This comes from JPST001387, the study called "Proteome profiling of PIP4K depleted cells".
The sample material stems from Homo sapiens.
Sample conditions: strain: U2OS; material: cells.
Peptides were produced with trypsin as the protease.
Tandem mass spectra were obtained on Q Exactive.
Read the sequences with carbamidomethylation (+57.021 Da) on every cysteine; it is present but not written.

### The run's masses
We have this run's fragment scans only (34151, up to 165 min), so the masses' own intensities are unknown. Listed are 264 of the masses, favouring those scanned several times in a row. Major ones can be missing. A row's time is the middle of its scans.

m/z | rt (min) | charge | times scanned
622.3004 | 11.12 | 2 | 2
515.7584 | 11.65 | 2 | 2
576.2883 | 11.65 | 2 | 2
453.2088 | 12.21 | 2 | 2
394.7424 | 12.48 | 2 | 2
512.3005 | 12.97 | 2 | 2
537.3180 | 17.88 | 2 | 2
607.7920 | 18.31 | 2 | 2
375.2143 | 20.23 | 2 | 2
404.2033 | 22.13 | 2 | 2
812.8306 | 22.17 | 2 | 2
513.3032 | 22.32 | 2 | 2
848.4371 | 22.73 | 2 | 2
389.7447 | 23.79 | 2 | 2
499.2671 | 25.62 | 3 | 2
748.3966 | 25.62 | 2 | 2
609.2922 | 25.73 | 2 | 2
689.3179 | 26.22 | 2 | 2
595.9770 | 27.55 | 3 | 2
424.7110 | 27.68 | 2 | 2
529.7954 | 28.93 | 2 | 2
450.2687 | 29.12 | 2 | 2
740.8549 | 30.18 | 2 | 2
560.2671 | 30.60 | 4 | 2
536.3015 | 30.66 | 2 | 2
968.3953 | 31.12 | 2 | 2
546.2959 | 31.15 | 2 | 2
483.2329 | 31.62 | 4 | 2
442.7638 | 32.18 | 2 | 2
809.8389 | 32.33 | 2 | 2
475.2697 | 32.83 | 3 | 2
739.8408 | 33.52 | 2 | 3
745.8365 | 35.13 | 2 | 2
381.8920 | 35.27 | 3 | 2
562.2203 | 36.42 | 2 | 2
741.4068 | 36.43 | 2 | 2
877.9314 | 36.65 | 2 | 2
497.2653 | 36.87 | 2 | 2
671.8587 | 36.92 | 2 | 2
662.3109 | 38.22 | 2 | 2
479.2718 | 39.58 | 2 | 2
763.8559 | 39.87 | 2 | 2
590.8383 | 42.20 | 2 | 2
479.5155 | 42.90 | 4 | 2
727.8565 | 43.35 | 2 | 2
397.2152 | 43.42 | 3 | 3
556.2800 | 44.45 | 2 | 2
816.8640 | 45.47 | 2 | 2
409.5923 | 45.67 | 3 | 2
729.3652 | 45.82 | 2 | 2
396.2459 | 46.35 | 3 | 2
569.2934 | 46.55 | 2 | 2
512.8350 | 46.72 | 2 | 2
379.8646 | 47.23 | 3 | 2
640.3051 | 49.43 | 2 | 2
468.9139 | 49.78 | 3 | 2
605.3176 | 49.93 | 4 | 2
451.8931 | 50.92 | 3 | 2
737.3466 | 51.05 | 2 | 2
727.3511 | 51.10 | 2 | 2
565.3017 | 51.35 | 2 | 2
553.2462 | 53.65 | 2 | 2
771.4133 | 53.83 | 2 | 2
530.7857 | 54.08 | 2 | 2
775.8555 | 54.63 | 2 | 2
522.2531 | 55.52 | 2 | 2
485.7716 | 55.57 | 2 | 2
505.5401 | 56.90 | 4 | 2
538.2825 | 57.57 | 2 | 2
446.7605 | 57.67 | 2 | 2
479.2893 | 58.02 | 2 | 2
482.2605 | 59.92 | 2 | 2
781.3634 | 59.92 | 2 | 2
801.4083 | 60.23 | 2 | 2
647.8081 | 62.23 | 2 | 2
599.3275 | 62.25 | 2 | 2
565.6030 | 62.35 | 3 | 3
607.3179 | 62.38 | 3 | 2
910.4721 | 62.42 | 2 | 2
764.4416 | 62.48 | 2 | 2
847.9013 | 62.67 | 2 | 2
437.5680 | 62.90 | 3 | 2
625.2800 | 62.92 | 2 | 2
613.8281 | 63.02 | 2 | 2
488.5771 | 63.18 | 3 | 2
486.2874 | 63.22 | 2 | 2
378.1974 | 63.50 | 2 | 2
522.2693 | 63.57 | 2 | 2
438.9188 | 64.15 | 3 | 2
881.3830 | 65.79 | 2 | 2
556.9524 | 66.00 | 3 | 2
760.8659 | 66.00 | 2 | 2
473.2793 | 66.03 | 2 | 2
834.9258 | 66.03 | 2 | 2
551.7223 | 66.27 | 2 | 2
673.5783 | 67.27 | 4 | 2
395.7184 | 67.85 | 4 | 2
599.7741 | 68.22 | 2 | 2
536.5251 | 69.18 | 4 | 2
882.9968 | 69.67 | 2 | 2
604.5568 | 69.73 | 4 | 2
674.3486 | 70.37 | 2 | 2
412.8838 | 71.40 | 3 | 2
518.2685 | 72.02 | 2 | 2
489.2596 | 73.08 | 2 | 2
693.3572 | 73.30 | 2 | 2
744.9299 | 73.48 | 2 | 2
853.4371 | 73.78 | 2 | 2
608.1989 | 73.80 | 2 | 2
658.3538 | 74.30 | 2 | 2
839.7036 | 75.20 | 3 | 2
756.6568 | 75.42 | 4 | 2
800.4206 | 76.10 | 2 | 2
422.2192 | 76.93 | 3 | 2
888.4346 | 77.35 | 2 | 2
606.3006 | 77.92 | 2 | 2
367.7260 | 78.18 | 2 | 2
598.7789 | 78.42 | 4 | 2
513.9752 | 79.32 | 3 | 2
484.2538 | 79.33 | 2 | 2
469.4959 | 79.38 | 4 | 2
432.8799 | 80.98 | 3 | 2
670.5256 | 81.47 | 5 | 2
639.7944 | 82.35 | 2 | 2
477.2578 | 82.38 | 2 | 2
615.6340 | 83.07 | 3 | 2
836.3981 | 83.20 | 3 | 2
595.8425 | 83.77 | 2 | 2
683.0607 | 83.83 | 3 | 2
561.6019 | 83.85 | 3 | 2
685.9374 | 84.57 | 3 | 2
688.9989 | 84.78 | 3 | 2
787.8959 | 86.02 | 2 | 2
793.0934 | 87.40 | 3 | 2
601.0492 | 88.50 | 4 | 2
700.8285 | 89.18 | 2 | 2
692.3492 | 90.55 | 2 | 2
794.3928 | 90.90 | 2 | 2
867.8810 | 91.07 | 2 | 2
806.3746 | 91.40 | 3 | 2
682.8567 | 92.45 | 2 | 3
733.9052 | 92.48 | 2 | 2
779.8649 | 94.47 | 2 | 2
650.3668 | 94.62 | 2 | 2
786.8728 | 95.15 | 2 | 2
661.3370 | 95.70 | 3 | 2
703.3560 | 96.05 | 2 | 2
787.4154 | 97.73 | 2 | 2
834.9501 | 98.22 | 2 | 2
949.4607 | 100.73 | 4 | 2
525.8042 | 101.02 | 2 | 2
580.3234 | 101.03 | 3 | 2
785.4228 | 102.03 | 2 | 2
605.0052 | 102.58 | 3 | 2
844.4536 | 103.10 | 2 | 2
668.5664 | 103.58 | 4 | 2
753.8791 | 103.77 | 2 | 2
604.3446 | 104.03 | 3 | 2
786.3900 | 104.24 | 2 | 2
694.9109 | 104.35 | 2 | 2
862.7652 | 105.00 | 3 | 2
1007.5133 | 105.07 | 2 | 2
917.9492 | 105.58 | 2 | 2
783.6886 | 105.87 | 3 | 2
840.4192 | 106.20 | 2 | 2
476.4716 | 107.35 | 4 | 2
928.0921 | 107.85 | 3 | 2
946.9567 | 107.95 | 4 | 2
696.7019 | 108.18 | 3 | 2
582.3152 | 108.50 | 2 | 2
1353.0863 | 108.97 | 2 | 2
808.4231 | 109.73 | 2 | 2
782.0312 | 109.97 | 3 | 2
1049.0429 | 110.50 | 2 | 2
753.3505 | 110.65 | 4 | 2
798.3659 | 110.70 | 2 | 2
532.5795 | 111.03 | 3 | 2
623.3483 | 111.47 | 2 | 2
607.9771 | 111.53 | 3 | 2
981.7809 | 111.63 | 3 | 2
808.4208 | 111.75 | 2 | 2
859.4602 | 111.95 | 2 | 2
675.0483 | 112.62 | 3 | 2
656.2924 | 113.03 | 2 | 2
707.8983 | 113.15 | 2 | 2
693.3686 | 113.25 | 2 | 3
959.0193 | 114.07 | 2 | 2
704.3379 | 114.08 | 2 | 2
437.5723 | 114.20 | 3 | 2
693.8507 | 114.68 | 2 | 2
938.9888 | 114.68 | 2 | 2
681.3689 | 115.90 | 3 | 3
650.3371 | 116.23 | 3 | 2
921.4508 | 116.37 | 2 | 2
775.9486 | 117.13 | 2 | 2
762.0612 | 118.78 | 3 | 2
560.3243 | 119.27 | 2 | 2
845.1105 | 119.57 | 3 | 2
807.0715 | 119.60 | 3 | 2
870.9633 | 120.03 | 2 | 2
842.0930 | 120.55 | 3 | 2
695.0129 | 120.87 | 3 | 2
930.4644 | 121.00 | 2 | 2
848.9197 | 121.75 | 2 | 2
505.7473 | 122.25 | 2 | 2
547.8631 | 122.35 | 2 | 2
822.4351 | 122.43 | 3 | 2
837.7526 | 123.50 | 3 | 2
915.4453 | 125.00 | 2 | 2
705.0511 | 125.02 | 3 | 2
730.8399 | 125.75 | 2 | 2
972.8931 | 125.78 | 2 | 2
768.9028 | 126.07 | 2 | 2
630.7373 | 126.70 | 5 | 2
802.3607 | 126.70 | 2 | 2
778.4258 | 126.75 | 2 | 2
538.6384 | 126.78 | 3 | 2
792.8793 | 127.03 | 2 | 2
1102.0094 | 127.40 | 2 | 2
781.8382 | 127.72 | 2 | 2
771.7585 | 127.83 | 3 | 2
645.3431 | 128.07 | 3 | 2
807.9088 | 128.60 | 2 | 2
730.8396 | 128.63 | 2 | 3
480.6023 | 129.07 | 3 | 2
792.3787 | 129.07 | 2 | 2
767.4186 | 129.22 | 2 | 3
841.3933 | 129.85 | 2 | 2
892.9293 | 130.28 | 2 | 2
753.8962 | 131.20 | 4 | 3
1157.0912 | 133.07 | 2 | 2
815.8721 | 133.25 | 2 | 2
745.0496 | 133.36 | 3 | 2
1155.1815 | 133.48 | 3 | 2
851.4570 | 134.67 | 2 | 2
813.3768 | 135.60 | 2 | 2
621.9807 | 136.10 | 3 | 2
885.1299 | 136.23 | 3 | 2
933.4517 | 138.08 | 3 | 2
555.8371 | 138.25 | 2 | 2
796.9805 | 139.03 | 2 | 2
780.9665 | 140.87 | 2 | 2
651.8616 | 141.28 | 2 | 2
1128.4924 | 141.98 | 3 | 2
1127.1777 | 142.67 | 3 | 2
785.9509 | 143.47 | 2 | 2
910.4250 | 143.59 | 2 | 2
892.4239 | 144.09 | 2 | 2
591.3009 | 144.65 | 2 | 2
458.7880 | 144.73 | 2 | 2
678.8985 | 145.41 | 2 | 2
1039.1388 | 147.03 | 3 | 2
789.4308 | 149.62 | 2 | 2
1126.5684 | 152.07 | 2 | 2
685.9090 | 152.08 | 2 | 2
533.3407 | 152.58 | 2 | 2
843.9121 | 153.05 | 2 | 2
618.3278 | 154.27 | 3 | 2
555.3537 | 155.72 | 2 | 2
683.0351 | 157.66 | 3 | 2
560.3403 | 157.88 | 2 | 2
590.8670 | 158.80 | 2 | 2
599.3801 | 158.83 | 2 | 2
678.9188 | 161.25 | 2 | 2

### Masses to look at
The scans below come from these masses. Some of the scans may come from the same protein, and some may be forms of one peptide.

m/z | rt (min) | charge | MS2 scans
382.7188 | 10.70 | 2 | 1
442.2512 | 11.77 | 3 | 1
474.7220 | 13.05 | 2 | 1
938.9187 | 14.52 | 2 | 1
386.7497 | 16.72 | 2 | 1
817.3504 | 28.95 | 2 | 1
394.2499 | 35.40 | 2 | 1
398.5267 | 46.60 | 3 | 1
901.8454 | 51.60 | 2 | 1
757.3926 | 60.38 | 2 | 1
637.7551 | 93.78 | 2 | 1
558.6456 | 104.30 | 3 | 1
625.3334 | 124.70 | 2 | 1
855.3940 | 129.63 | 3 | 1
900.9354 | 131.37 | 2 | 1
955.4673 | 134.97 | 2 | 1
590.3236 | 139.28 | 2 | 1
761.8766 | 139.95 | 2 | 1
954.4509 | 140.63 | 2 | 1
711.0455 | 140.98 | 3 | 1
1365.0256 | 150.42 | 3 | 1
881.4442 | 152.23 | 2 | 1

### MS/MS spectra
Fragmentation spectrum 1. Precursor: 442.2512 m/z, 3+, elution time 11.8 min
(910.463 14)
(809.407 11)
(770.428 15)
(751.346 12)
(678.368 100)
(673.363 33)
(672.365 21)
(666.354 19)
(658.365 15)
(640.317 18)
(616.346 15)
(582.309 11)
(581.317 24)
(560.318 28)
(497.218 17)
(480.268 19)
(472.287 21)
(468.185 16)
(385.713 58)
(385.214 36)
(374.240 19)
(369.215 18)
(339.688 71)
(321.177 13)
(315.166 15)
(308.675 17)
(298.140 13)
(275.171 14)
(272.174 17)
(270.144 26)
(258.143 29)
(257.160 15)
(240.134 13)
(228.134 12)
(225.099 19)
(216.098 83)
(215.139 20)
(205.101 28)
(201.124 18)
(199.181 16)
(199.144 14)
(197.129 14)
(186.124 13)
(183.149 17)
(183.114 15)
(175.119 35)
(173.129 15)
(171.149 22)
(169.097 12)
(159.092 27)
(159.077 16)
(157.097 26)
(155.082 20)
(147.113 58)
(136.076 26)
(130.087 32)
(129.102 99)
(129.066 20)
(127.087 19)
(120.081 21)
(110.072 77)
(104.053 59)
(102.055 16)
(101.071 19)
Identified fragments: y1 at 147.113 | y2 at 275.171 | y3 at 374.240 | y4 at 560.318 | b6 at 666.354 | y1-H2O at 129.102 | y1-NH3 at 130.087 | y2-H2O at 257.160 | y2-NH3 at 258.143 | y6-H2O++ at 385.713 | imm Q at 101.071 | imm E at 102.055 | imm H at 110.072 | imm W at 159.092
Assignment: KHTLGEVWVQK
Conf.: very high, 99%
Protein: 60S ribosomal export protein NMD3 (NMD3, Q96D46)
Probable second peptide in the scan: TNVVTMPTAHPR (3+, m/z 441.90): y1 at 175.119 | b2 at 216.098 | b3 at 315.166 | y4 at 480.268 | y5 at 581.317 | y6 at 678.368 | y7 at 809.407

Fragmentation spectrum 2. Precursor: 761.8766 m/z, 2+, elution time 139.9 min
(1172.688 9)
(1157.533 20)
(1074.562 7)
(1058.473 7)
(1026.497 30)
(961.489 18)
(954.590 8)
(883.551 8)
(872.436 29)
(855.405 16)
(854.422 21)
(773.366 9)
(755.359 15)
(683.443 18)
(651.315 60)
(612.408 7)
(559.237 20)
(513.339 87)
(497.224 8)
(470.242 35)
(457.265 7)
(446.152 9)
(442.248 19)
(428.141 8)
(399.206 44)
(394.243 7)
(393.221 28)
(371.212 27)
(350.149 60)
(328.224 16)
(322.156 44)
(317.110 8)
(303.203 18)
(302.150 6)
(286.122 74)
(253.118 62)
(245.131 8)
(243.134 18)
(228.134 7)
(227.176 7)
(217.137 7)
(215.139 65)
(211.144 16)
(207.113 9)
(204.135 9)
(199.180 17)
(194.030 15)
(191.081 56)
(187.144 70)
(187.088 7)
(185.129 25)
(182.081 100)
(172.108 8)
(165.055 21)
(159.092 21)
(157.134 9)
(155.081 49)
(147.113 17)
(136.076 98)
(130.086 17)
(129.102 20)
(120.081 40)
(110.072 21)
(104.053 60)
Identified fragments: y1 at 182.081 | y2 at 253.118 | y6 at 651.315 | b2 at 215.139 | b3 at 328.224 | b4 at 457.265 | b7 at 773.366 | b8 at 872.436 | b7-H2O at 755.359 | b8-H2O at 854.422 | b8-NH3 at 855.405 | a2 at 187.144 | internal-PG at 155.081 | internal-LA-CO at 157.134 | internal-LA at 185.129 | internal-IL-CO at 199.180 | internal-ML-CO at 217.137 | internal-IL at 227.176 | internal-LE at 243.134 | internal-ML at 245.131 | internal-PGM at 286.122 | internal-SND at 317.110 | internal-PGML at 399.206 | internal-ESND at 446.152 | internal-PGMLA at 470.242 | imm M at 104.053 | imm Y at 136.076
Assignment: TILESNDVPGMLAY
Conf.: very high, 99%
Protein: 26S proteasome non-ATPase regulatory subunit 1 (PSMD1, Q99460)

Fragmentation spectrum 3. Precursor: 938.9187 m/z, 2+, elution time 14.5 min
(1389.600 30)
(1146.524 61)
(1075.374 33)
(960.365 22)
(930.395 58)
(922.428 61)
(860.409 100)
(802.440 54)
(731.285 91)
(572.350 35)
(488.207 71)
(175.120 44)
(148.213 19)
Identified fragments: y1 at 175.120 | y6 at 572.350 | y8 at 802.440 | y11 at 1146.524 | y14 at 1389.600 | b4 at 488.207 | b7 at 731.285 | b9 at 960.365 | b10 at 1075.374 | parent-NH3++ at 930.395
Assignment: SREDAGDNDDTEGAIGVR
Conf.: high, 90%
Protein: Probable ATP-dependent RNA helicase DDX47 (DDX47, Q9H0S4)

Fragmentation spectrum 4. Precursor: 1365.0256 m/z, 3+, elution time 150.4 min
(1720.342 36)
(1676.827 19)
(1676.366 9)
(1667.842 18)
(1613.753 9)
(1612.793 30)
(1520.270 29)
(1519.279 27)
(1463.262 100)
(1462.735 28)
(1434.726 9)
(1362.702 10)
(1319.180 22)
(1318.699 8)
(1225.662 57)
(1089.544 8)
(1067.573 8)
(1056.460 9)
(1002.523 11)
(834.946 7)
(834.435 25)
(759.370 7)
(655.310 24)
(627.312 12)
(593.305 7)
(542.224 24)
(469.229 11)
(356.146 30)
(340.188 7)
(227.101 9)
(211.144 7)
Identified fragments: y5 at 593.305 | y8 at 834.435 | y10 at 1002.523 | y17 at 1667.842 | y24++ at 1225.662 | y25++ at 1318.699 | y29++ at 1462.735 | y30++ at 1519.279 | y32++ at 1676.366 | b2 at 211.144 | b3 at 340.188 | b4 at 469.229 | b5 at 655.310 | b8 at 1056.460 | a5 at 627.312 | internal-PE at 227.101 | internal-PEE at 356.146 | internal-PEEW at 542.224
Assignment: LPEEWSQWLGGSSWPGYVRPLPPAAIESPAVAAPAYSR
Conf.: high, 90%
Protein: Heat shock protein beta-1 (HSPB1, P04792)

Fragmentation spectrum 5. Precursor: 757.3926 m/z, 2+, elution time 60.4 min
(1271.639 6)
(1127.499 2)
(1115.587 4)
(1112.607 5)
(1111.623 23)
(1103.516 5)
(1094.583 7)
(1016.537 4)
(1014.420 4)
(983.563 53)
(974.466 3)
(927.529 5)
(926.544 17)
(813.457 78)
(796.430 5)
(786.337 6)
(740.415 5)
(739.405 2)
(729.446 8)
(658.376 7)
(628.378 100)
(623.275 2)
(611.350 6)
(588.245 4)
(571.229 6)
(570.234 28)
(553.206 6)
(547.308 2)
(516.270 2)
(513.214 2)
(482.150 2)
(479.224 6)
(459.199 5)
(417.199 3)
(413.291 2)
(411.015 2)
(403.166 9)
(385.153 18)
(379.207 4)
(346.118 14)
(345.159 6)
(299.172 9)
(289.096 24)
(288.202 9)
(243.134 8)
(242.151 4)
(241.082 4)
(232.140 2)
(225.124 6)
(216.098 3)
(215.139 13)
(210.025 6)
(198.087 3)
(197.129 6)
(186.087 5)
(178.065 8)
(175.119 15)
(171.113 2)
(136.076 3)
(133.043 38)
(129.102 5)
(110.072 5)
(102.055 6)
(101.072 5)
Identified fragments: y1 at 175.119 | y2 at 288.202 | y6 at 628.378 | y8 at 813.457 | y9 at 926.544 | y10 at 983.563 | y11 at 1111.623 | y12 at 1271.639 | b2 at 243.134 | b3 at 403.166 | b5 at 588.245 | y6-NH3 at 611.350 | y7-NH3 at 739.405 | y8-NH3 at 796.430 | y11-H2O++ at 547.308 | b2-H2O at 225.124 | b3-H2O at 385.153 | b4-H2O at 513.214 | b5-H2O at 570.234 | a1 at 102.055 | a2 at 215.139 | internal-GL at 171.113 | internal-QG at 186.087 | internal-CQ at 289.096 | internal-QGL at 299.172 | internal-CQG at 346.118 | internal-LCQG at 459.199 | imm Q at 101.072 | imm C(cam) at 133.043
Assignment: ELCQGLGQPGSVLR
Conf.: very high, 99%
Protein: Ribonuclease inhibitor (RNH1, P13489)

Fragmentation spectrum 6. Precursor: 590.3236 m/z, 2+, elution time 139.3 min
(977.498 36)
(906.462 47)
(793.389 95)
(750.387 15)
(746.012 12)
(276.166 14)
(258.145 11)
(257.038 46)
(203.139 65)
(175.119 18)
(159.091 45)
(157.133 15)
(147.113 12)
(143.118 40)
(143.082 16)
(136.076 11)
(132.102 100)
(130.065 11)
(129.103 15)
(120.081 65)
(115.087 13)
Identified fragments: y1 at 132.102 | y2 at 203.139 | b6 at 793.389 | b7 at 906.462 | b8 at 977.498 | internal-AA-CO at 115.087 | internal-AA at 143.082 | imm Y at 136.076 | imm W at 159.091
Assignment: KIDYSWIAAL
Conf.: high, 90%
Protein: WD repeat-containing protein 75 (WDR75, Q8IWA0)

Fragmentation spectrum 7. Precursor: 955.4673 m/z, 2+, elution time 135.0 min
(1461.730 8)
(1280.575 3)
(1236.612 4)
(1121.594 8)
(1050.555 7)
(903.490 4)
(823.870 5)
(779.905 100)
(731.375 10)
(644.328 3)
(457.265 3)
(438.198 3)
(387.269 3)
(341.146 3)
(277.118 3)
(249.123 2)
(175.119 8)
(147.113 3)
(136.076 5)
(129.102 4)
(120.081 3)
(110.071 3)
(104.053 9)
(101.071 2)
Identified fragments: y1 at 175.119 | y3 at 387.269 | y7 at 903.490 | y8 at 1050.555 | y9 at 1121.594 | y10 at 1236.612 | y12 at 1461.730 | y12++ at 731.375 | y13++ at 779.905 | internal-FT at 249.123 | imm Q at 101.071 | imm M at 104.053 | imm F at 120.081 | imm Y at 136.076
Assignment: YGMPPQDAFTTQWLVR
Conf.: high, 90%
Protein: Chromodomain-helicase-DNA-binding protein 4 (CHD4, Q14839)

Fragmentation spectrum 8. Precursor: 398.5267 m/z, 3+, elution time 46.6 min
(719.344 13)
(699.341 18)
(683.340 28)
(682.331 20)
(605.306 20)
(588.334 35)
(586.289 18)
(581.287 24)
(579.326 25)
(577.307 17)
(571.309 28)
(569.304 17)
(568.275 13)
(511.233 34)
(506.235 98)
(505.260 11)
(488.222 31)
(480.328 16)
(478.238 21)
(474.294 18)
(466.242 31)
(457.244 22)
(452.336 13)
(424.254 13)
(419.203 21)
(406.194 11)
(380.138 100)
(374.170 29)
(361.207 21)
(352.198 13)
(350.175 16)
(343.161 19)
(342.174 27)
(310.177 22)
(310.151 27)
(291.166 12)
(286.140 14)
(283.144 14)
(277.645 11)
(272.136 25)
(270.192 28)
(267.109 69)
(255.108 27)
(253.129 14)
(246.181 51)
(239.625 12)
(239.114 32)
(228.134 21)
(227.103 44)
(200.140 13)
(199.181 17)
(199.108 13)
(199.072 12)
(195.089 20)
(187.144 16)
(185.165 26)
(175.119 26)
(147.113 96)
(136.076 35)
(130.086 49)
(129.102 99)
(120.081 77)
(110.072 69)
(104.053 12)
Identified fragments: y1 at 147.113 | y2 at 310.177 | y3 at 457.244 | y4 at 586.289 | y5 at 683.340 | y5++ at 342.174 | b2 at 267.109 | b4 at 511.233 | y1-H2O at 129.102 | y1-NH3 at 130.086 | y4-H2O at 568.275 | b3-H2O at 380.138 | a2 at 239.114 | internal-PEF at 374.170 | imm M at 104.053 | imm H at 110.072 | imm F at 120.081 | imm Y at 136.076
Assignment: HEMLPEFYK
Conf.: very high, 99%
Protein: Cullin-associated NEDD8-dissociated protein 1 (CAND1, Q86VP6)

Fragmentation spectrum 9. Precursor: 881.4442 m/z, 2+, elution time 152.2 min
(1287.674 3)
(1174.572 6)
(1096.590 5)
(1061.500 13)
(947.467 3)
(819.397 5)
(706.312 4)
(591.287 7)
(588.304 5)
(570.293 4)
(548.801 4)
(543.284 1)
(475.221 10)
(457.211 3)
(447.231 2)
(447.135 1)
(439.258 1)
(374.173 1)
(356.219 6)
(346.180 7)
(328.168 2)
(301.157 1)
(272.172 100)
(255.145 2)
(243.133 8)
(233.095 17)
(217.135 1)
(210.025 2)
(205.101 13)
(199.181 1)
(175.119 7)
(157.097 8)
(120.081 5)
Identified fragments: y1 at 175.119 | y2 at 272.172 | y5 at 591.287 | y6 at 706.312 | y7 at 819.397 | y8 at 947.467 | y9 at 1061.500 | y10 at 1174.572 | y11 at 1287.674 | b2 at 233.095 | b3 at 346.180 | b4 at 475.221 | b5 at 588.304 | y2-NH3 at 255.145 | b3-H2O at 328.168 | b4-H2O at 457.211 | b5-H2O at 570.293 | a2 at 205.101 | internal-LE at 243.133 | internal-LEL at 356.219 | internal-MLE at 374.173 | imm F at 120.081
Assignment: TMLELINQLDGFDPR
Conf.: very high, 99%
Protein: 26S proteasome regulatory subunit 7 (PSMC2, P35998)

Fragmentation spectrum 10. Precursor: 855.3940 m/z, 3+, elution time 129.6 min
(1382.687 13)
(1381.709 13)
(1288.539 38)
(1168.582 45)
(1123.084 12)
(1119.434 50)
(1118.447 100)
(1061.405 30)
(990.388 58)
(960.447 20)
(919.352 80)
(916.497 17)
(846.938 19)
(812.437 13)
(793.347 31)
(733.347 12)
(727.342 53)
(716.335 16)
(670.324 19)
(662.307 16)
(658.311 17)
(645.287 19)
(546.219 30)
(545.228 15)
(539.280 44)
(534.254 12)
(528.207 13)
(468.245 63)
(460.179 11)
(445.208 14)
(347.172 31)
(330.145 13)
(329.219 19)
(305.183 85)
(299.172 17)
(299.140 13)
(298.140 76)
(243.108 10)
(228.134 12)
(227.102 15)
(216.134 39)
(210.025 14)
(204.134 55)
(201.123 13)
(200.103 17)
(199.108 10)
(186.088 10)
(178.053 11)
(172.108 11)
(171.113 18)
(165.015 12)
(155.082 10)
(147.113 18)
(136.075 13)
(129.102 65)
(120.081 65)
Identified fragments: y1 at 147.113 | y2 at 204.134 | y3 at 305.183 | y4 at 468.245 | y5 at 539.280 | y8 at 919.352 | y8++ at 460.179 | y9 at 990.388 | y11 at 1118.447 | b2 at 200.103 | b3 at 347.172 | b6 at 662.307 | b7 at 733.347 | y1-H2O at 129.102 | b3-NH3 at 330.145 | b5-H2O at 545.228 | b5-NH3 at 546.219 | b6-NH3 at 645.287 | b7-NH3 at 716.335 | b10-H2O at 960.447 | a2 at 172.108 | internal-VA at 171.113 | internal-GQ at 186.088 | internal-SL at 201.123 | internal-GLG at 228.134 | internal-GQG at 243.108 | internal-LGQ at 299.172 | imm F at 120.081 | imm Y at 136.075
Assignment: QAFTDVATGSLGQGLGAACGM[+31.9898]AYTGK
Conf.: very low, 30%
Protein: Transketolase (TKT, P29401), if the peptide is right

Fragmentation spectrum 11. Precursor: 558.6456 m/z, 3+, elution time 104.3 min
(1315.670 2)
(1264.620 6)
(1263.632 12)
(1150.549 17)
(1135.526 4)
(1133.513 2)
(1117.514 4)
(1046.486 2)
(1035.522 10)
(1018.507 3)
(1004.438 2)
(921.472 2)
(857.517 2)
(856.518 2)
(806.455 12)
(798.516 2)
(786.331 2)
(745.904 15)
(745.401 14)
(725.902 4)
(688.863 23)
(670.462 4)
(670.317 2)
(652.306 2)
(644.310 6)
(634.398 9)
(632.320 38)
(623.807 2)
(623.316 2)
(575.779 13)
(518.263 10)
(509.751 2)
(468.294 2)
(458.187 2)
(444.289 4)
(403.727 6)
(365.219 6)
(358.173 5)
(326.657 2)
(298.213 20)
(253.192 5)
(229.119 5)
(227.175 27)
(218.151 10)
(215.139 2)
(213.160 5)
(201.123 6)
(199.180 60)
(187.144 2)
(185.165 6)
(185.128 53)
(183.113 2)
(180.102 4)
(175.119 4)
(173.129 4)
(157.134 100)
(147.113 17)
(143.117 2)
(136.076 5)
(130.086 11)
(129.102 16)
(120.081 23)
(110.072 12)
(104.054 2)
Identified fragments: y1 at 147.113 | y2 at 218.151 | y3 at 365.219 | y3++ at 183.113 | y5 at 634.398 | y7 at 806.455 | y7++ at 403.727 | y8 at 921.472 | y9 at 1035.522 | y9++ at 518.263 | y10 at 1150.549 | y10++ at 575.779 | y11 at 1263.632 | y11++ at 632.320 | y12++ at 688.863 | y13++ at 745.401 | b2 at 185.128 | b3 at 298.213 | y1-H2O at 129.102 | y1-NH3 at 130.086 | y2-NH3 at 201.123 | y9-NH3++ at 509.751 | y10-NH3 at 1133.513 | y11-H2O++ at 623.316 | y11-NH3++ at 623.807 | a2 at 157.134 | internal-IL-CO at 199.180 | internal-IL at 227.175 | internal-LD at 229.119 | internal-LDND at 458.187 | imm F at 120.081 | y13++ 13C at 745.904
Assignment: AILILDNDGDRLFAK
Conf.: very high, 99%
Protein: Coatomer subunit zeta-1 (COPZ1, P61923)

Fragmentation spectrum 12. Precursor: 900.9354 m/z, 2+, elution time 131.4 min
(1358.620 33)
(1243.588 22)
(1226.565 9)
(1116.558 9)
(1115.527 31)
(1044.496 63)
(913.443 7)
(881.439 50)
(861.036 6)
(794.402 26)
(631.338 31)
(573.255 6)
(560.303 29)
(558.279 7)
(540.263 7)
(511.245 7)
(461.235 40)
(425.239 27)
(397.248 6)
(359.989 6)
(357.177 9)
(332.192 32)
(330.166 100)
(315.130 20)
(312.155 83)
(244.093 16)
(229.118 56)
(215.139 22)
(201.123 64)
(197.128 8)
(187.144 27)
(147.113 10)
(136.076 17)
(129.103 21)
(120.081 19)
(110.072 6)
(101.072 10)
Identified fragments: y1 at 147.113 | y3 at 332.192 | y4 at 461.235 | y5 at 560.303 | y6 at 631.338 | y7 at 794.402 | y8 at 881.439 | y9 at 1044.496 | y10 at 1115.527 | y11 at 1243.588 | y12 at 1358.620 | b2 at 229.118 | b3 at 330.166 | b5 at 558.279 | y1-H2O at 129.103 | y11-NH3 at 1226.565 | b3-H2O at 312.155 | b4-H2O at 425.239 | b5-H2O at 540.263 | a2 at 201.123 | internal-LT-CO at 187.144 | internal-LT-H2O at 197.128 | internal-LT at 215.139 | internal-DQ at 244.093 | internal-DQA at 315.130 | internal-LDQ at 357.177 | imm Q at 101.072 | imm Y at 136.076
Assignment: DLTLDQAYSYAVENAK
Conf.: very high, 99%
Protein: Tryptophan--tRNA ligase, cytoplasmic (WARS1, P23381)

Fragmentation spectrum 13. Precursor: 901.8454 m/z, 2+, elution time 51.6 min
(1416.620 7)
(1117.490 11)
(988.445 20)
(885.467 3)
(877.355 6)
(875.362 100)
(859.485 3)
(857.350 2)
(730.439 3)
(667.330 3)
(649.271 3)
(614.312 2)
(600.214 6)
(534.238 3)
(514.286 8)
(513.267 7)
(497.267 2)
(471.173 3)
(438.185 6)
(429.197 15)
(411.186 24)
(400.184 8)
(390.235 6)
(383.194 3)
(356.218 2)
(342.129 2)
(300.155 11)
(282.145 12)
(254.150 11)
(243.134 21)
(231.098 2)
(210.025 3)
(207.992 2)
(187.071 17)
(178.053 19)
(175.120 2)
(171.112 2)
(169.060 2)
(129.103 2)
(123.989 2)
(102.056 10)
Identified fragments: nothing assigned
Assignment: not identified

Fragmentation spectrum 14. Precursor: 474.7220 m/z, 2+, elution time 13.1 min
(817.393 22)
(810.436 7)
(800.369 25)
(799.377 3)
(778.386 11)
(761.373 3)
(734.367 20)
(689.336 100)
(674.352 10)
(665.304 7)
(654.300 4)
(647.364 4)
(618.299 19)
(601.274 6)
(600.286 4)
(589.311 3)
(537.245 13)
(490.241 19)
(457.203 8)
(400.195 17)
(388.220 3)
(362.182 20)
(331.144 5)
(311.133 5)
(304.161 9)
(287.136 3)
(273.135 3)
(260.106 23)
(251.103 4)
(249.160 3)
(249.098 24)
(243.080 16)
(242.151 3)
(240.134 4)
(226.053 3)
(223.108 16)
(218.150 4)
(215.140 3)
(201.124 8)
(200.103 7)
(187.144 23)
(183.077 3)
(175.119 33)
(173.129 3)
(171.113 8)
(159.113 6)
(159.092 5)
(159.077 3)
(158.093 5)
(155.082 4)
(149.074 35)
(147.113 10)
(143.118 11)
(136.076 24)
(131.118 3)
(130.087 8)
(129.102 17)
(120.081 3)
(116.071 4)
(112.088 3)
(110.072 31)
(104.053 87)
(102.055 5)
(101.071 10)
Identified fragments: y1 at 175.119 | y2 at 304.161 | y3 at 490.241 | y4 at 618.299 | y5 at 689.336 | y6 at 817.393 | b2 at 260.106 | b3 at 331.144 | y1-NH3 at 158.093 | y2-NH3 at 287.136 | y4-H2O at 600.286 | y4-NH3 at 601.274 | y6-H2O at 799.377 | y6-NH3 at 800.369 | y6-H2O++ at 400.195 | b2-NH3 at 243.080 | internal-QA at 200.103 | imm Q at 101.071 | imm E at 102.055 | imm M at 104.053 | imm R-NH3 at 112.088 | imm W at 159.092
Assignment: MQAQWER
Conf.: very high, 99%
Protein: Scaffold attachment factor B1 (SAFB, Q15424)

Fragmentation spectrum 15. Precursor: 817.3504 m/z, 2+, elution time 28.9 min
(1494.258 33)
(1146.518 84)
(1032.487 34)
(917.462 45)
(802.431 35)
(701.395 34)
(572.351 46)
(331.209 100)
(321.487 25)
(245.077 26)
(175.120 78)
Against scan 3, the neutral mass is about 243.14 Da lighter. Recurring here: that scan's y1, y6, y8 and y11. Moved by the same mass: scan 3's b4 to 245.077 (b2 here).
Identified fragments: y1 at 175.120 | y3 at 331.209 | y6 at 572.351 | y7 at 701.395 | y8 at 802.431 | y9 at 917.462 | y10 at 1032.487 | y11 at 1146.518 | b2 at 245.077
Assignment: EDAGDNDDTEGAIGVR
Conf.: very high, 99%
Protein: Probable ATP-dependent RNA helicase DDX47 (DDX47, Q9H0S4)

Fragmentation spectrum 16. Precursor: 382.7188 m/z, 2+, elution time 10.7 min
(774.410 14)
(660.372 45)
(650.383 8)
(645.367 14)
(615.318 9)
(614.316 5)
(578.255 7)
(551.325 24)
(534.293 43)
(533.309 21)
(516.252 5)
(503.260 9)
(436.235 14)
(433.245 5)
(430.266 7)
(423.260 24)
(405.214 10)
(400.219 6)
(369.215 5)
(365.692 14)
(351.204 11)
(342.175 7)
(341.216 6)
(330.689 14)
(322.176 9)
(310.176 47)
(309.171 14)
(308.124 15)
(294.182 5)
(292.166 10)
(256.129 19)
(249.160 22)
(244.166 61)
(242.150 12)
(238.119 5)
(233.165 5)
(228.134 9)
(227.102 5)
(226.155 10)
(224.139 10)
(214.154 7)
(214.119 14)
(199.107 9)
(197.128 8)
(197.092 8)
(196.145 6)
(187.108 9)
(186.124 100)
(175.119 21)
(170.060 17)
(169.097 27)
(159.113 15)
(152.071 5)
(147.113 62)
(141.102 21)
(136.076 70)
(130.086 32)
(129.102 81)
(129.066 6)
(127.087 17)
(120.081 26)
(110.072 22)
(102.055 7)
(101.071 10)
Identified fragments: y1 at 147.113 | y2 at 310.176 | y3 at 423.260 | b2 at 214.119 | b4 at 342.175 | y1-H2O at 129.102 | y1-NH3 at 130.086 | y2-H2O at 292.166 | y5-NH3 at 534.293 | a2 at 186.124 | internal-IAG at 242.150 | internal-AGLY at 405.214 | imm Y at 136.076
Assignment: [+43.0058]-GIAGLYK
Conf.: high, 85%
Protein: Mitochondrial glutamate carrier 1 (SLC25A22, Q9H936)

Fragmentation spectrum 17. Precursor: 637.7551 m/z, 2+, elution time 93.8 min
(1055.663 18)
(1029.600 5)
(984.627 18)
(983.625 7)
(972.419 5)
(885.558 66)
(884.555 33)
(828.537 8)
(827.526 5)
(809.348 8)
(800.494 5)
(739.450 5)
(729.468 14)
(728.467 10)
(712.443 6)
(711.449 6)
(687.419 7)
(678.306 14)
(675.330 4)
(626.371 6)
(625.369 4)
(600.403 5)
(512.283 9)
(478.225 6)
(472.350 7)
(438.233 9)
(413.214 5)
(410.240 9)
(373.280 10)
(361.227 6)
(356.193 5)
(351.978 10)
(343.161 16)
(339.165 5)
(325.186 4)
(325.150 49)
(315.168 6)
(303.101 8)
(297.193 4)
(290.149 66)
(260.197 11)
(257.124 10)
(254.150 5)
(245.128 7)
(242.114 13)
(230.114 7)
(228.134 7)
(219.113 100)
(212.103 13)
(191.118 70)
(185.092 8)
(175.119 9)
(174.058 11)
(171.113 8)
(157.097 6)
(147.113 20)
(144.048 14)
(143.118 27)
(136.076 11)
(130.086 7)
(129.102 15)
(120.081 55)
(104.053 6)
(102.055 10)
Identified fragments: y1 at 175.119 | y2 at 290.149 | y4 at 478.225 | y6 at 678.306 | y7 at 809.348 | y8 at 972.419 | b1 at 174.058 | b2 at 303.101 | imm E at 102.055 | imm M at 104.053 | imm Y at 136.076
Assignment: [+42.0106]-MEYMAESTDR
Conf.: very high, 99%
Protein: 60S ribosomal export protein NMD3 (NMD3, Q96D46)
Probable second peptide in the scan: AFAVGVQQVLLK (2+, m/z 636.89): y1 at 147.113 | b2 at 219.113 | y2 at 260.197 | y3 at 373.280 | y4 at 472.350 | y6 at 728.467 | y8 at 884.555 | y9 at 983.625

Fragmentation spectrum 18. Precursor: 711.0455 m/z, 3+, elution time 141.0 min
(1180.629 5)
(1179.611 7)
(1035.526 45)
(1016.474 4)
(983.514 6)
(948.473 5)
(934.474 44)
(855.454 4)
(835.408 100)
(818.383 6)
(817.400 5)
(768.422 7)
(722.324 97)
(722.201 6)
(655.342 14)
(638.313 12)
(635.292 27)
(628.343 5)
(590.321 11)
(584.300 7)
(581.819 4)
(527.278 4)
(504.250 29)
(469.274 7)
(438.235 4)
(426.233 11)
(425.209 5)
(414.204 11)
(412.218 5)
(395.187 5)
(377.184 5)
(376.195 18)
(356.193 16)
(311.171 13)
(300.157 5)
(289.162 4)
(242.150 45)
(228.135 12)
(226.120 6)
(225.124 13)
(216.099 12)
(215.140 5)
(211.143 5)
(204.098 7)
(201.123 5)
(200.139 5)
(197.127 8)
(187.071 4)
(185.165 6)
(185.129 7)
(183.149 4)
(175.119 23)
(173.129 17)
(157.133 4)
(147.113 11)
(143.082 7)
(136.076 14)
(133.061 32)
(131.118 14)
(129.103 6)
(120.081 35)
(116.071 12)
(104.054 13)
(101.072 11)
Identified fragments: y1 at 175.119 | y2 at 289.162 | y3 at 376.195 | y4 at 504.250 | y5 at 635.292 | y6 at 722.324 | y7 at 835.408 | y8 at 934.474 | y9 at 1035.526 | b2 at 242.150 | b3 at 356.193 | b4 at 469.274 | b5 at 584.300 | b6 at 655.342 | b7 at 768.422 | b9 at 983.514 | y7-H2O at 817.400 | y7-NH3 at 818.383 | b2-NH3 at 225.124 | b6-NH3 at 638.313 | b11-NH3 at 1180.629 | internal-AL-CO at 157.133 | internal-TV-CO at 173.129 | internal-AL at 185.129 | internal-DA at 187.071 | internal-LT-H2O at 197.127 | internal-NL-CO at 200.139 | internal-TV at 201.123 | internal-LT at 215.140 | internal-TN at 216.099 | internal-NL at 228.135 | internal-LDA at 300.157 | imm Q at 101.072 | imm M at 104.054
Assignment: LQNLDALTNLTVLSMQSNR
Conf.: very high, 99%
Protein: Protein phosphatase 1 regulatory subunit 7 (PPP1R7, Q15435)

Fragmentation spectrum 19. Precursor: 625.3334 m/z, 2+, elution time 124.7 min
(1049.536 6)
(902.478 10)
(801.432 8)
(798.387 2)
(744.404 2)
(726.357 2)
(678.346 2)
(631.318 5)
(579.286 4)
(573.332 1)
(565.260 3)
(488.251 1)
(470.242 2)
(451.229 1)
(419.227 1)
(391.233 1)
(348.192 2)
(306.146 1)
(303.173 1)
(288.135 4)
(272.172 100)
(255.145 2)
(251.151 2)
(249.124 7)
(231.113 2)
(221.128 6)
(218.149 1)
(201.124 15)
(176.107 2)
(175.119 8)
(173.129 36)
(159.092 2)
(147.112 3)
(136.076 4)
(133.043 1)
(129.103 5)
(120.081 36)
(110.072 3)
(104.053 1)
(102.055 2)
Identified fragments: y1 at 175.119 | y2 at 272.172 | y5 at 631.318 | y6 at 744.404 | y7 at 801.432 | y8 at 902.478 | y9 at 1049.536 | b2 at 201.124 | b3 at 348.192 | y2-NH3 at 255.145 | b5-H2O at 488.251 | a2 at 173.129 | internal-FT-CO at 221.128 | internal-FT-H2O at 231.113 | internal-FT at 249.124 | internal-FTG-H2O at 288.135 | internal-FTG at 306.146 | internal-IFTG at 419.227 | imm M at 104.053 | imm F at 120.081
Assignment: SIFTGLMIDPR
Conf.: very high, 99%
Protein: WD repeat-containing protein 75 (WDR75, Q8IWA0)

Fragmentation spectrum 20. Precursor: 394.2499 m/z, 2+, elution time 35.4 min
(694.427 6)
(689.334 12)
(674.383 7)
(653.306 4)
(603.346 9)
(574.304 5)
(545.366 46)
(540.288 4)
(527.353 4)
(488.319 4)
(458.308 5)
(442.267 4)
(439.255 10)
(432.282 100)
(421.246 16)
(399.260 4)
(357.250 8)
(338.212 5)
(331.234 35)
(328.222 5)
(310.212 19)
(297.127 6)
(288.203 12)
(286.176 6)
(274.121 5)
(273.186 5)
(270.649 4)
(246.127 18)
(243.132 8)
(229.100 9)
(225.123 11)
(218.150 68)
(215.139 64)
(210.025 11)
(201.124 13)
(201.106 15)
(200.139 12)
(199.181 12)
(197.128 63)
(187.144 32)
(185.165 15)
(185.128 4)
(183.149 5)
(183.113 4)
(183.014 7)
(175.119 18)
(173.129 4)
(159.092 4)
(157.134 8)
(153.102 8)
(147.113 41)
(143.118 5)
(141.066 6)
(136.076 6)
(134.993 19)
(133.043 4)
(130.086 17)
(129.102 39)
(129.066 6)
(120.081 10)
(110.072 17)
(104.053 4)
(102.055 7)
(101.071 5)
Identified fragments: y1 at 147.113 | y2 at 218.150 | y3 at 331.234 | y4 at 432.282 | y5 at 545.366 | y5++ at 273.186 | b2 at 243.132 | y1-H2O at 129.102 | y1-NH3 at 130.086 | y2-H2O at 200.139 | y2-NH3 at 201.124 | y5-H2O at 527.353 | b2-H2O at 225.123 | b4-H2O at 439.255 | a1 at 102.055 | a2 at 215.139 | a3 at 328.222 | internal-LA-CO at 157.134 | internal-LA at 185.128 | internal-TLA at 286.176 | internal-ITLA at 399.260
Assignment: ELITLAK
Conf.: very high, 99%
Protein: Uridine 5'-monophosphate synthase (UMPS, P11172)

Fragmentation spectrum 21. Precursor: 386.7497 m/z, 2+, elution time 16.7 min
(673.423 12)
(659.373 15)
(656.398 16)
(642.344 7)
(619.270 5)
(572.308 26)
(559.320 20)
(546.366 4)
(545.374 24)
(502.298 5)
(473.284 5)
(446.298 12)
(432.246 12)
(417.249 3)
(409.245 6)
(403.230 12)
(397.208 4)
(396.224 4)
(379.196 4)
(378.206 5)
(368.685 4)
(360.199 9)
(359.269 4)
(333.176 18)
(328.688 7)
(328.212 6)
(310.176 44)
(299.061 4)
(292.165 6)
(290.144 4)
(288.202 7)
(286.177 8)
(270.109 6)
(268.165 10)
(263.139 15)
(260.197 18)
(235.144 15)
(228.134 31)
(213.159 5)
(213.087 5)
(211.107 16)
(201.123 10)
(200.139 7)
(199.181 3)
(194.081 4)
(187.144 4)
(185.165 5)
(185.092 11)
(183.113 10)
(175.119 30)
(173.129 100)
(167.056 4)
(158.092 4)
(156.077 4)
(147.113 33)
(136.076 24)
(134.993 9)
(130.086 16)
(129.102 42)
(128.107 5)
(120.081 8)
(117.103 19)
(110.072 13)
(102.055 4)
Identified fragments: y1 at 147.113 | y2 at 260.197 | y3 at 359.269 | y4 at 446.298 | y6 at 673.423 | b2 at 228.134 | y1-H2O at 129.102 | y1-NH3 at 130.086 | y6-NH3 at 656.398 | y6-H2O++ at 328.212 | b2-NH3 at 211.107 | b3-NH3 at 310.176 | b4-H2O at 396.224 | b4-NH3 at 397.208 | a2 at 200.139 | internal-VSV-H2O at 268.165 | internal-VSV at 286.177
Assignment: VQVSVLK
Conf.: very high, 99%
Protein: Argininosuccinate synthase (ASS1, P00966)

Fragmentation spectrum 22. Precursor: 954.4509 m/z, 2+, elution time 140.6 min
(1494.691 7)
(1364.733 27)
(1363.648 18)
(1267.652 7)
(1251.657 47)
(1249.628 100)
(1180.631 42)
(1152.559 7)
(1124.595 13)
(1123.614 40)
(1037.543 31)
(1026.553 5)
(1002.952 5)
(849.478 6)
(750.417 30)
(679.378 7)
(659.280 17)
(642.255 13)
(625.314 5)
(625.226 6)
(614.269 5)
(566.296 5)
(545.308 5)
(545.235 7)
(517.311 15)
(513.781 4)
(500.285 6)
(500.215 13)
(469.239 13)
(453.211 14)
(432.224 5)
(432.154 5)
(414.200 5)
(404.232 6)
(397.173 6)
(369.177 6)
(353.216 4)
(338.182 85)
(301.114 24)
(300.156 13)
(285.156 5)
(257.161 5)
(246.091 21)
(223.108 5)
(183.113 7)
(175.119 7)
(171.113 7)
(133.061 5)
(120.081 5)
Identified fragments: y1 at 175.119 | y2 at 338.182 | y3 at 453.211 | y4 at 566.296 | y5 at 679.378 | y6 at 750.417 | y7 at 849.478 | y9 at 1037.543 | y10 at 1152.559 | y11 at 1249.628 | y11++ at 625.314 | y12 at 1363.648 | y13 at 1494.691 | b2 at 171.113 | b3 at 300.156 | b4 at 414.200 | b5 at 545.235 | b6 at 659.280 | b4-NH3 at 397.173 | b6-NH3 at 642.255 | internal-NM at 246.091 | internal-GEN at 301.114 | internal-GENM at 432.154 | internal-PDGMV at 500.215
Assignment: IGENMNPDGMVALLDYR
Conf.: very high, 99%
Protein: Translationally-controlled tumor protein (TPT1, P13693)

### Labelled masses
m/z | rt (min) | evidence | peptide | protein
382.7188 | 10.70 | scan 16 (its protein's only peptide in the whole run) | [+43.0058]-GIAGLYK | SLC25A22 (rests on one peptide)
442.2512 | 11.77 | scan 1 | KHTLGEVWVQK | NMD3
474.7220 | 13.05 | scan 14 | MQAQWER | SAFB
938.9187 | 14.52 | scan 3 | SREDAGDNDDTEGAIGVR | DDX47
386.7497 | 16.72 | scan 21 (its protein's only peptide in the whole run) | VQVSVLK | ASS1 (rests on one peptide)
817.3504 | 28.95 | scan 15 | EDAGDNDDTEGAIGVR | DDX47
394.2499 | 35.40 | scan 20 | ELITLAK | UMPS
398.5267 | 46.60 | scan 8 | HEMLPEFYK | CAND1
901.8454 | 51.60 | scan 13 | not assigned | -
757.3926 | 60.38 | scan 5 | ELCQGLGQPGSVLR | RNH1
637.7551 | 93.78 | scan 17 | [+42.0106]-MEYMAESTDR | NMD3
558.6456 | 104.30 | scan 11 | AILILDNDGDRLFAK | COPZ1
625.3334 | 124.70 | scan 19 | SIFTGLMIDPR | WDR75
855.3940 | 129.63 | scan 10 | QAFTDVATGSLGQGLGAACGM[+31.9898]AYTGK (only a guess) | TKT, if the peptide is right
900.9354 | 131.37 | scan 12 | DLTLDQAYSYAVENAK | WARS1
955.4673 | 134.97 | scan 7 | YGMPPQDAFTTQWLVR | CHD4
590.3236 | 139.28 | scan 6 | KIDYSWIAAL | WDR75
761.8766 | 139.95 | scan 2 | TILESNDVPGMLAY | PSMD1
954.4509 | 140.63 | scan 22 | IGENMNPDGMVALLDYR | TPT1
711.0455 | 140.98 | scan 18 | LQNLDALTNLTVLSMQSNR | PPP1R7
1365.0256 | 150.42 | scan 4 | LPEEWSQWLGGSSWPGYVRPLPPAAIESPAVAAPAYSR | HSPB1
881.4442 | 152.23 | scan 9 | TMLELINQLDGFDPR | PSMC2

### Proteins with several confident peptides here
- Scans 1 and 17: 2 peptides of 60S ribosomal export protein NMD3 (NMD3, Q96D46). These scans cover residues 1-10 and 339-349 of its 503 residues.
- Scans 3 and 15: 2 peptides of Probable ATP-dependent RNA helicase DDX47 (DDX47, Q9H0S4). These scans cover residues 424-441 of its 455 residues.
- Scans 6 and 19: 2 peptides of WD repeat-containing protein 75 (WDR75, Q8IWA0). These scans cover residues 335-345 and 821-830 of its 830 residues.